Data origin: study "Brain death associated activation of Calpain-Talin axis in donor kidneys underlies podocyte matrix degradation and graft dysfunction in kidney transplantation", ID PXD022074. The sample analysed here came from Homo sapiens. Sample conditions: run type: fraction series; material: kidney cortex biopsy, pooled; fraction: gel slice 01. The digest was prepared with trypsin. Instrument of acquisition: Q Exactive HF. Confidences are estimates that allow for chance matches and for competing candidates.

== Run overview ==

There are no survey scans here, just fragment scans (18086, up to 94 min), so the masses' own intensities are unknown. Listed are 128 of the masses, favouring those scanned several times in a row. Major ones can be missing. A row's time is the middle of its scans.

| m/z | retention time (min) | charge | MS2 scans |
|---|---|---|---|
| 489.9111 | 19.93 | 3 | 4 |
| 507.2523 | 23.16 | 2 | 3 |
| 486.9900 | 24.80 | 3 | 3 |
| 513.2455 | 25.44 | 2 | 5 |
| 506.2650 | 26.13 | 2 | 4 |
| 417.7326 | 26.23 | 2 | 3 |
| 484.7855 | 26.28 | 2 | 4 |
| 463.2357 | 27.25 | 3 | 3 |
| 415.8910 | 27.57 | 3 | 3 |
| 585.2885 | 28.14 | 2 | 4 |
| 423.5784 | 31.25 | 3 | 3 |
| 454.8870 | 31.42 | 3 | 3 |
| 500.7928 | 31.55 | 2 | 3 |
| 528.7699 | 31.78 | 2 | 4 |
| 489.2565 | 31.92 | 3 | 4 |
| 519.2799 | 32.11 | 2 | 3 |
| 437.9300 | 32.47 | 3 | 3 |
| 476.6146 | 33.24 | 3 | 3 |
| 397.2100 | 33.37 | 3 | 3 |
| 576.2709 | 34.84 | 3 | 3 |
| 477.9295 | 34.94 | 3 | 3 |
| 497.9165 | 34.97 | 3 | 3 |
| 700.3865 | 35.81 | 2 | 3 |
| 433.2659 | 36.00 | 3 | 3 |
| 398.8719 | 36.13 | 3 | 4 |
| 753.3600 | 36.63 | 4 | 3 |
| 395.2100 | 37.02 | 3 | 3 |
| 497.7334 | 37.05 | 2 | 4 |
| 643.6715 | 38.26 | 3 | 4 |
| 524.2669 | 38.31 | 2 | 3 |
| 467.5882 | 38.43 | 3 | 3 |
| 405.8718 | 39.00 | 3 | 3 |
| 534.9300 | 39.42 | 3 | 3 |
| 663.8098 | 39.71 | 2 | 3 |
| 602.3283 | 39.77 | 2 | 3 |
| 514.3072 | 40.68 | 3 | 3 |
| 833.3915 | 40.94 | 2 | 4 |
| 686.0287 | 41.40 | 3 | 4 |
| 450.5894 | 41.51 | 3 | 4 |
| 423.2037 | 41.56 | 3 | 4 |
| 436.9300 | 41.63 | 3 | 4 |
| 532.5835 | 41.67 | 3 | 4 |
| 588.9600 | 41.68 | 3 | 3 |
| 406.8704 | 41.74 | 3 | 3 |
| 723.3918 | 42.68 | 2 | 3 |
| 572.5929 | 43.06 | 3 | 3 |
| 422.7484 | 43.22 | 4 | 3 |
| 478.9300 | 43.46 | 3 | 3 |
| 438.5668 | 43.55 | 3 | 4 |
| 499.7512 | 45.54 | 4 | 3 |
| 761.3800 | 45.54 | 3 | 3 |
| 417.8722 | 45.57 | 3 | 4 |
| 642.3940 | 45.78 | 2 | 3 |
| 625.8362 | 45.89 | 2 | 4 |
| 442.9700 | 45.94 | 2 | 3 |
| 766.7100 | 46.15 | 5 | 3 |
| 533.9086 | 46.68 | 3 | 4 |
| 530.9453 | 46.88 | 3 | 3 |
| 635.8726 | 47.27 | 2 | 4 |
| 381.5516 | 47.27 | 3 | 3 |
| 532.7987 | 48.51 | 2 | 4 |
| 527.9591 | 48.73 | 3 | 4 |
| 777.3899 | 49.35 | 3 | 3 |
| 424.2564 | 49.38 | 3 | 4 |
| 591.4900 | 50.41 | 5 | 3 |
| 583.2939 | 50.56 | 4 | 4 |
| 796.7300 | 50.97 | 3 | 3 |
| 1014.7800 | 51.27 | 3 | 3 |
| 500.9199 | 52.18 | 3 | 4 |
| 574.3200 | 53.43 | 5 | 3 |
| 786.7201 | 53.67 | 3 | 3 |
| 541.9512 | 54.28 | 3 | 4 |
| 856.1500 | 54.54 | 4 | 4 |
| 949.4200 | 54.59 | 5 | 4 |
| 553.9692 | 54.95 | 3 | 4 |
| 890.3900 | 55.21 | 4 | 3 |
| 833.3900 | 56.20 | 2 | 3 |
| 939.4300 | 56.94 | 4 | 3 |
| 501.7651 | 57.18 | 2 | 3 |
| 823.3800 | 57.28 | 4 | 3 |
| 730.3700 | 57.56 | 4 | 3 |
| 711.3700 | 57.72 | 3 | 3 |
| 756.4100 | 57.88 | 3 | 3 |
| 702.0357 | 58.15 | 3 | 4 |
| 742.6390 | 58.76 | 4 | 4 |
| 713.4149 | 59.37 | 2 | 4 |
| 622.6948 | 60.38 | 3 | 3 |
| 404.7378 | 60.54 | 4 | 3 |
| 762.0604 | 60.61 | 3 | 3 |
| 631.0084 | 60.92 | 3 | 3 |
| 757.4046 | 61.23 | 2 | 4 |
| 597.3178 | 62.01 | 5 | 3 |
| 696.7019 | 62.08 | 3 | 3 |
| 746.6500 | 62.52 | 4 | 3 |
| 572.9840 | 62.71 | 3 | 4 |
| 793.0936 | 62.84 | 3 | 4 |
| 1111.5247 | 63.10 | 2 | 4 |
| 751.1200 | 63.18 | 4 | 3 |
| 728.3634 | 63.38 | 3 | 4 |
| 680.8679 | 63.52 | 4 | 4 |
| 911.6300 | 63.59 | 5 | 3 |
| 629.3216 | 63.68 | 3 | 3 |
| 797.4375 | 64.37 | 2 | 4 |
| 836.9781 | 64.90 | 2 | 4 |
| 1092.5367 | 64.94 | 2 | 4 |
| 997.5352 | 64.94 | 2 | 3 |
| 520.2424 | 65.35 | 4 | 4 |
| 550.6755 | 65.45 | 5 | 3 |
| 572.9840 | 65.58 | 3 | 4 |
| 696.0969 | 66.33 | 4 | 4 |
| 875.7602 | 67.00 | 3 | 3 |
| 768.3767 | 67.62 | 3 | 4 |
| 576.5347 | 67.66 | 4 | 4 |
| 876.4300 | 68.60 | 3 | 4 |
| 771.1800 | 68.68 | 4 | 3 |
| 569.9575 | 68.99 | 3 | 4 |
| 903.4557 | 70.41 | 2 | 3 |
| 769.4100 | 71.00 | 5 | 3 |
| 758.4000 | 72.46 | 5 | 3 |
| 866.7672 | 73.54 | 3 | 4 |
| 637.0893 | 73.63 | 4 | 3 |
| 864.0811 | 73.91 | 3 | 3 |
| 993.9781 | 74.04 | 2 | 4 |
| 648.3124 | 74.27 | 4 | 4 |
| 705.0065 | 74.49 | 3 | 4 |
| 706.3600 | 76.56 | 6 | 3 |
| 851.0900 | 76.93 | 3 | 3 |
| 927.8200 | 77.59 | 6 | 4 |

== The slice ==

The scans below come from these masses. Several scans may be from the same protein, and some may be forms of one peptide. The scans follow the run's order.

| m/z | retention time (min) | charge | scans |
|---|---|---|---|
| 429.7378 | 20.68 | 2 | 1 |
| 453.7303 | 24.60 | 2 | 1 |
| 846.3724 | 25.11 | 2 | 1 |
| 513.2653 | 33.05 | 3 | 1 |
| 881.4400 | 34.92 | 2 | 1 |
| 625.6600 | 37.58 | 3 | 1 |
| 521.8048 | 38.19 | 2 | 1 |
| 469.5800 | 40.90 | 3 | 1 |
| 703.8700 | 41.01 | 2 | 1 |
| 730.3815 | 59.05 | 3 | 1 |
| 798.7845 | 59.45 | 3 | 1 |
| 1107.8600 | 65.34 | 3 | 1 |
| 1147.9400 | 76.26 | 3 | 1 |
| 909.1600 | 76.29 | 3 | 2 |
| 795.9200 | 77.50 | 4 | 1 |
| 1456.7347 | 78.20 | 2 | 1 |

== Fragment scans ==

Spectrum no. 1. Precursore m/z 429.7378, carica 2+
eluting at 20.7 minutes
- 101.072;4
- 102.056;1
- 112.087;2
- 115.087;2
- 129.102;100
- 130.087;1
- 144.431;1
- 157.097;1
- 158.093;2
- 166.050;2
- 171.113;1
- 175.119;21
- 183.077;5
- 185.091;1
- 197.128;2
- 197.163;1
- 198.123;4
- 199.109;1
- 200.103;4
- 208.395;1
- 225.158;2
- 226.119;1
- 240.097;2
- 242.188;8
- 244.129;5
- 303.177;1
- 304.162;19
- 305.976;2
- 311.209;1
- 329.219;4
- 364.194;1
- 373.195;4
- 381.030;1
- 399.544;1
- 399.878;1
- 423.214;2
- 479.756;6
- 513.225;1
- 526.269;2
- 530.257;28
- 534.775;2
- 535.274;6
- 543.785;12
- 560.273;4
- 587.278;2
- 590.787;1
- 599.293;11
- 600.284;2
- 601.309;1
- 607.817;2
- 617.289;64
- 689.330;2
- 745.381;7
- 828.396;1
Hits:
1) LKSPEER - 95%
From: Nesprin-2 (SYNE2, Q8WXH0)
Matched peaks: E immonium 102.056 | R-NH3 immonium 112.087 | int SP-CO 157.097 | y1-NH3 158.093 | y1 175.119 | int SP 185.091 | b2-NH3 225.158 | b2 242.188 | y2 304.162 | b3-H2O 311.209 | b3 329.219 | y6-H2O 2+ 364.194 | y6 2+ 373.195 | y4 530.257 | y5 617.289 | y6 745.381

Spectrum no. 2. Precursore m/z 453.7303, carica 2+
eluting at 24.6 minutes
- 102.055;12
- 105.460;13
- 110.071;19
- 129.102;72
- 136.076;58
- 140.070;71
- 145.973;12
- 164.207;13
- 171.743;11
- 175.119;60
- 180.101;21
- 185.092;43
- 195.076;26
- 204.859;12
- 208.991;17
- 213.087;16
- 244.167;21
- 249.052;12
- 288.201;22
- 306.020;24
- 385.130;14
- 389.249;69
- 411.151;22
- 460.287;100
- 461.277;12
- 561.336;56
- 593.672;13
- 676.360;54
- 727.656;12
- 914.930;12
Hits:
1) ETDTATLR - 99%
From: Nesprin-2 (SYNE2, Q8WXH0)
Matched peaks: a1 102.055 | y1 175.119 | b2-H2O 213.087 | y2 288.201 | y3 389.249 | y4 460.287 | y5 561.336 | y6 676.360

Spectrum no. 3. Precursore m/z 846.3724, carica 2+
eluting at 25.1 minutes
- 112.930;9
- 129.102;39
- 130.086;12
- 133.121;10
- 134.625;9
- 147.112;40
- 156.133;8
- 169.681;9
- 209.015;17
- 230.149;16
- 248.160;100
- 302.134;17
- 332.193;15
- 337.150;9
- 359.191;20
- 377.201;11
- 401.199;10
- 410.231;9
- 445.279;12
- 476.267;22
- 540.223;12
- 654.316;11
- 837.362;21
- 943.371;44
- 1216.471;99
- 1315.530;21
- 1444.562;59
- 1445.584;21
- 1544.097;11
Hits:
1) [Gln->pyro-Glu]-QREENSSEASDVETK - 90%
From: Nesprin-2 (SYNE2, Q8WXH0)
Matched peaks: y1-H2O 129.102 | y1-NH3 130.086 | y1 147.112 | y2-H2O 230.149 | y2 248.160 | int SDV 302.134 | y3-H2O 359.191 | y3 377.201 | y4 476.267 | parent-H2O 2+ 837.362 | b8 943.371 | b11 1216.471 | b12 1315.530 | b13 1444.562

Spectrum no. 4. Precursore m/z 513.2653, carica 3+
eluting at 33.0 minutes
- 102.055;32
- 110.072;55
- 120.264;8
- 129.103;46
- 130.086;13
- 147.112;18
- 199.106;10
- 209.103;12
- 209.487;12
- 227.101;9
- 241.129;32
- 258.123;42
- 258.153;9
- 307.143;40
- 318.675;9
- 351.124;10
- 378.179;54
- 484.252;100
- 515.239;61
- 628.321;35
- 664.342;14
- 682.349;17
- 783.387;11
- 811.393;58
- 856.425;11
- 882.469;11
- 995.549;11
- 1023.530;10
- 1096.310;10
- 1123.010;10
Hits:
1) TRPEPTEVLHAC[Carbamidomethyl]K - 99%
From: Nesprin-2 (SYNE2, Q8WXH0)
Matched peaks: E immonium 102.055 | H immonium 110.072 | y1-H2O 129.103 | y1-NH3 130.086 | y1 147.112 | int PT 199.106 | int HA 209.103 | int PE 227.101 | b2-NH3 241.129 | y4 2+ 258.123 | b2 258.153 | y2 307.143 | y3 378.179 | b4 484.252 | y4 515.239 | y5 628.321 | b6-H2O 664.342 | b6 682.349 | b7 811.393 | y7 856.425 | a9 995.549 | b9 1023.530

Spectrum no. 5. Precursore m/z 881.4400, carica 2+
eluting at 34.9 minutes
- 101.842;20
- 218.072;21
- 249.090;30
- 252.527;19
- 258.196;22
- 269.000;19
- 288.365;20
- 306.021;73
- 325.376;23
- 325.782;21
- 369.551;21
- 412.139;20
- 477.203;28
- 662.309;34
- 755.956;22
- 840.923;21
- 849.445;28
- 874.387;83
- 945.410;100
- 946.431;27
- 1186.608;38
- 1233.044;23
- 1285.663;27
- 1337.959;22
Hits:
1) M[Oxidation]TEVVLKAPDSSPESR - 90%
From: Nesprin-2 (SYNE2, Q8WXH0)
Matched peaks: b2 249.090 | b4 477.203 | y6 662.309 | y8 874.387 | y9 945.410 | y11 1186.608 | y12 1285.663

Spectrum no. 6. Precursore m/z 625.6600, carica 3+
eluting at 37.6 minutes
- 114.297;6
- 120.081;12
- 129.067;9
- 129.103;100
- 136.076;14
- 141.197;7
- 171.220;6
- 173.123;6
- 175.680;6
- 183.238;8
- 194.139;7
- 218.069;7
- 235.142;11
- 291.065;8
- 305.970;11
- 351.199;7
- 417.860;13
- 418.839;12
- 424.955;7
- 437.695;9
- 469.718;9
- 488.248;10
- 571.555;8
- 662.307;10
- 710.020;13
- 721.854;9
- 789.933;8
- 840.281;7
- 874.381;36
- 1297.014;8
Hits:
1) KMTEVVLKAPDSSPESR as its M+1 isotope - 60%
2) something else - 40%
From: Nesprin-2 (SYNE2, Q8WXH0), if the peptide is right
Matched peaks: y8 2+ 437.695 | y4 488.248 | y6 662.307 | y8 874.381

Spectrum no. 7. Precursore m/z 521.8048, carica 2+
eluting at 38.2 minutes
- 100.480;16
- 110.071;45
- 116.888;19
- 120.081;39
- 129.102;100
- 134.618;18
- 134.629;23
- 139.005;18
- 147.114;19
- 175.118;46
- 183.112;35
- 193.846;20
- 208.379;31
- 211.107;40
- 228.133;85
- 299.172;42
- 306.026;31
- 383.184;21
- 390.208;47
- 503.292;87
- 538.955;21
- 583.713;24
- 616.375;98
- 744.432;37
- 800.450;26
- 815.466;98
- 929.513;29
Hits:
1) LNAQILSQR - 99%
From: Nesprin-2 (SYNE2, Q8WXH0)
Matched peaks: y1 175.118 | b2-NH3 211.107 | b2 228.133 | b3 299.172 | y3 390.208 | y4 503.292 | y5 616.375 | y6 744.432 | y7 815.466 | y8 929.513

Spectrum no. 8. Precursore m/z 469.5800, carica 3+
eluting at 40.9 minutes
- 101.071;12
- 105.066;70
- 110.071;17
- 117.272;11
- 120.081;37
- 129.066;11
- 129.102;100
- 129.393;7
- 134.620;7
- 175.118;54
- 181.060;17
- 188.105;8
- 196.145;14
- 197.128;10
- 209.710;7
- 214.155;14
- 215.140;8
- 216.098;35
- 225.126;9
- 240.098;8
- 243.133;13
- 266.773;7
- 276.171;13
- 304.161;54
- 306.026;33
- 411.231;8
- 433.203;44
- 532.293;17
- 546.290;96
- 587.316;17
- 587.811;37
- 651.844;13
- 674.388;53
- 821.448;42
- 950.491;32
Hits:
1) SQQLEFKLEER - 99%
From: Nesprin-2 (SYNE2, Q8WXH0)
Matched peaks: Q immonium 101.071 | F immonium 120.081 | y1 175.118 | a2 188.105 | int LE-CO 215.140 | b2 216.098 | int LE-H2O 225.126 | int LE 243.133 | int FK 276.171 | y2 304.161 | y6 2+ 411.231 | y3 433.203 | y8 2+ 532.293 | y4 546.290 | y9-H2O 2+ 587.316 | y9-NH3 2+ 587.811 | y10-NH3 2+ 651.844 | y5 674.388 | y6 821.448 | y7 950.491

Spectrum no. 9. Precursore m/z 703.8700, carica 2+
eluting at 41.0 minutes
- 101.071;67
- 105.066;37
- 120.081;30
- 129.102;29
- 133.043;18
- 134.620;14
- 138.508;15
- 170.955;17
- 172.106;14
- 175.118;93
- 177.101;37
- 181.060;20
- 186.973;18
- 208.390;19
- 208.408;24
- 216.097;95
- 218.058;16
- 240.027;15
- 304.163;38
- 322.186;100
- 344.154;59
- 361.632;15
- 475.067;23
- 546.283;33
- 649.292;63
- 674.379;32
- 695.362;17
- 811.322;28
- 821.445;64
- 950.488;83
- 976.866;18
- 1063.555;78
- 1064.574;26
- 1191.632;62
Same neutral mass as scan 8, in a different charge state and at about the same time. Recurring here: scan 8's b2, y1, y2, y4, y5, y6 and y7.
Hits:
1) SQQLEFKLEER - 99%
From: Nesprin-2 (SYNE2, Q8WXH0)
Matched peaks: Q immonium 101.071 | F immonium 120.081 | y1 175.118 | b2 216.097 | y2 304.163 | b3 344.154 | y4 546.283 | y5 674.379 | y6 821.445 | y7 950.488 | y9 1191.632

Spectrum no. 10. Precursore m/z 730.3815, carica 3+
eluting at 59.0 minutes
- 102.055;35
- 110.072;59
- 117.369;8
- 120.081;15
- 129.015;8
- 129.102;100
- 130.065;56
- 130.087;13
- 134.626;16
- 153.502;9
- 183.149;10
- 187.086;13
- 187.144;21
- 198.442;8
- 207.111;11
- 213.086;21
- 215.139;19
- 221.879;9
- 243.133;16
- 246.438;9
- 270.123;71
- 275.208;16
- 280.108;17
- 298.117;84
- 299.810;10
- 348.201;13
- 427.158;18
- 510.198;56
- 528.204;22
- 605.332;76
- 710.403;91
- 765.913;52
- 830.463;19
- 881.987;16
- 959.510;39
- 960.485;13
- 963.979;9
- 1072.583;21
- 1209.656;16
Hits:
1) [Gln->pyro-Glu]-QWETLEPLHLEAENQIKK - 99%
From: Nesprin-2 (SYNE2, Q8WXH0)
Matched peaks: E immonium 102.055 | H immonium 110.072 | y1-H2O 129.102 | y1-NH3 130.087 | int TL-CO 187.144 | int TL 215.139 | int LE 243.133 | a2 270.123 | y2 275.208 | b2-H2O 280.108 | b2 298.117 | int PLH 348.201 | b3 427.158 | b4-H2O 510.198 | b4 528.204 | y10 2+ 605.332 | y12 2+ 710.403 | y13-H2O 2+ 765.913 | y7 830.463 | y15 2+ 881.987 | y8 959.510 | y9 1072.583 | y10 1209.656

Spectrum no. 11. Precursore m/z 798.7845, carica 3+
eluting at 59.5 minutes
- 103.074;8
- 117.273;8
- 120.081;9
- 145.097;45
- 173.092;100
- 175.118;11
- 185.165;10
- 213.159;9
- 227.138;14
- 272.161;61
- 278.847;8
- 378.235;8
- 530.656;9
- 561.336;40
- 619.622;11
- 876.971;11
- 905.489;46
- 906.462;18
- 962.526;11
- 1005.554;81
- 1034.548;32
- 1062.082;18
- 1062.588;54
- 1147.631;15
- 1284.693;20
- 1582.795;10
Hits:
1) TAVISIGNQLLHLKETDTATLR - 99%
From: Nesprin-2 (SYNE2, Q8WXH0)
Matched peaks: a2 145.097 | b2 173.092 | y1 175.118 | int VI-CO 185.165 | int VI 213.159 | b3 272.161 | y5 561.336 | y15 2+ 876.971 | y16 2+ 905.489 | y8 906.462 | y18 2+ 1005.554 | y9 1034.548 | y19 2+ 1062.082 | y10 1147.631 | y11 1284.693

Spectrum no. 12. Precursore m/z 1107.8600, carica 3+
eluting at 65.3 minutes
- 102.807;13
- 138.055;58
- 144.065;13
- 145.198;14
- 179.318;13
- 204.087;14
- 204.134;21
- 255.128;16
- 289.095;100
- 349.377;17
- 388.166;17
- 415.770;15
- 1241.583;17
Hits:
1) C[Carbamidomethyl]QVENLQSLQDEAESSEGSWEKLQEVIGK as its M+1 isotope - 50%
2) C[Carbamidomethyl]QVEN[Deamidated]LQSLQDEAESSEGSWEKLQEVIGK - 5%
3) something else - 45%
The 1 Da shift has two readings: isotope or deamidation.
From: Nesprin-2 (SYNE2, Q8WXH0), if the peptide is right
Matched peaks, assuming the first: y2 204.134 | b2 289.095 | b3 388.166

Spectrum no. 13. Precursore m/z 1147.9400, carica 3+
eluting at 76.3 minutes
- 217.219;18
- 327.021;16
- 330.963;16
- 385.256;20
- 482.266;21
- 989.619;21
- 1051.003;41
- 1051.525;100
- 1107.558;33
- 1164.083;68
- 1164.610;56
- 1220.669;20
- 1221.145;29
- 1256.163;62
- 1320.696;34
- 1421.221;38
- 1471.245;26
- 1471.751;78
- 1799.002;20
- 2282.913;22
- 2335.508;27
Hits:
1) AVESITSLEAIIIPYRVDVGNPEESLEMPLR as its M+1 isotope - 60%
2) something else - 40%
From: Nesprin-2 (SYNE2, Q8WXH0), if the peptide is right
Matched peaks: y3 385.256 | b5-H2O 482.266 | y18 2+ 1051.003 | y19 2+ 1107.558 | y21 2+ 1220.669 | y22 2+ 1256.163 | y23 2+ 1320.696 | y26 2+ 1471.245 | y26 2+ isotope 1471.751

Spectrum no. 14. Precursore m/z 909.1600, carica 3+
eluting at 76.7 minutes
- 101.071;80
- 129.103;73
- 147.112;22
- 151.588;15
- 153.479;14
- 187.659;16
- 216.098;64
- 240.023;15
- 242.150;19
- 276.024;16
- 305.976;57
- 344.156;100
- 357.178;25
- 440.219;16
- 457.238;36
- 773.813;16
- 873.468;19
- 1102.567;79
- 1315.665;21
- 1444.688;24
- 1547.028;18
Hits:
1) TNQLLQDIKLLENVTQEQNELLK as its M+1 isotope - 50%
2) TNQLLQDIKLLEN[Deamidated]VTQEQNELLK - 20%
3) TNQLLQ[Deamidated]DIKLLENVTQEQNELLK - 15%
The 1 Da shift has two readings: isotope or deamidation.
From: Nesprin-2 (SYNE2, Q8WXH0)
Matched peaks, assuming the first: Q immonium 101.071 | y1-H2O 129.103 | y1 147.112 | b2 216.098 | int QL 242.150 | b3 344.156 | int LQD 357.178 | b4-NH3 440.219 | b4 457.238 | y7 873.468 | y9 1102.567 | y11 1315.665

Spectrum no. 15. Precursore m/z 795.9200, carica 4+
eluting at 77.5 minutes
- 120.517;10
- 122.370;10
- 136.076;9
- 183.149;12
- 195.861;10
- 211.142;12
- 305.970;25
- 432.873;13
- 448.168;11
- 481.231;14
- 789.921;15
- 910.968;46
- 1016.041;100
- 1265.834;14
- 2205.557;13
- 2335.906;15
Hits:
1) QSYLTLESGAVPLLEDTASRIDELFQKR as its M+1 isotope - 55%
2) something else - 45%
From: Nesprin-2 (SYNE2, Q8WXH0), if the peptide is right
Matched peaks: Y immonium 136.076 | int PL-CO 183.149 | int PL 211.142 | y13 2+ 789.921 | y15 2+ 910.968 | y17 2+ 1016.041

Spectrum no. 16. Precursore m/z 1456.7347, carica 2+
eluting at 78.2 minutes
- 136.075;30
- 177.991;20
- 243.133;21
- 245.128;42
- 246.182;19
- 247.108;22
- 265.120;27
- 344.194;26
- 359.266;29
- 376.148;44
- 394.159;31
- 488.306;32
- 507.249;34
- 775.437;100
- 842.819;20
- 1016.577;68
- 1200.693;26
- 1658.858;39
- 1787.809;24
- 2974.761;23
Hits:
1) YTELSSPFVTESQQDALLQGMVELVK - 90%
From: Nesprin-2 (SYNE2, Q8WXH0)
Matched peaks: Y immonium 136.075 | int EL 243.133 | int PF 245.128 | y2 246.182 | b2-H2O 247.108 | b2 265.120 | int PFV 344.194 | y3 359.266 | b3-H2O 376.148 | b3 394.159 | y4 488.306 | b4 507.249 | y7 775.437 | y9 1016.577 | y11 1200.693 | y15 1658.858

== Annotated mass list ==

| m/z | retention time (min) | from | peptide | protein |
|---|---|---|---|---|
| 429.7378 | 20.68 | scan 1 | LKSPEER | SYNE2 |
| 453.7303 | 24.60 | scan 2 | ETDTATLR | SYNE2 |
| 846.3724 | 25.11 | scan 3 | [Gln->pyro-Glu]-QREENSSEASDVETK | SYNE2 |
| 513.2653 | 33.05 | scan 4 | TRPEPTEVLHAC[Carbamidomethyl]K | SYNE2 |
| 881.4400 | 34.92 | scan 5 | M[Oxidation]TEVVLKAPDSSPESR | SYNE2 |
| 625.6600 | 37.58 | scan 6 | KMTEVVLKAPDSSPESR as its M+1 isotope (uncertain) | SYNE2, if the peptide is right |
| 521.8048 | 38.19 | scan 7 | LNAQILSQR | SYNE2 |
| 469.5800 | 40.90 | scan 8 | SQQLEFKLEER | SYNE2 |
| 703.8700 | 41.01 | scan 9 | SQQLEFKLEER | SYNE2 |
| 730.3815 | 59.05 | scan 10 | [Gln->pyro-Glu]-QWETLEPLHLEAENQIKK | SYNE2 |
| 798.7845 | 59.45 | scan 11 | TAVISIGNQLLHLKETDTATLR | SYNE2 |
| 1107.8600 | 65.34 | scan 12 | C[Carbamidomethyl]QVENLQSLQDEAESSEGSWEKLQEVIGK as its M+1 isotope (uncertain) | SYNE2, if the peptide is right |
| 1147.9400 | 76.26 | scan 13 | AVESITSLEAIIIPYRVDVGNPEESLEMPLR as its M+1 isotope (uncertain) | SYNE2, if the peptide is right |
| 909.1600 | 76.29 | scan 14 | TNQLLQDIKLLENVTQEQNELLK as its M+1 isotope (uncertain) | SYNE2 |
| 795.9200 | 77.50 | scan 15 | QSYLTLESGAVPLLEDTASRIDELFQKR as its M+1 isotope (uncertain) | SYNE2, if the peptide is right |
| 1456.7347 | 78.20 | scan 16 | YTELSSPFVTESQQDALLQGMVELVK | SYNE2 |

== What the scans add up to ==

- Scans 1, 2, 3, 4, 5, 7, 8, 9, 10, 11, 14 and 16: 11 peptides of Nesprin-2 (SYNE2, Q8WXH0). These scans cover residues 2653-2659, 2712-2729, 2826-2836, 3065-3080, 3082-3090, 3215-3229, 3970-3992, 4230-4242, 4727-4752 and 5006-5027 of its 6885 residues. Scans 6, 12, 13 and 15 may belong here too.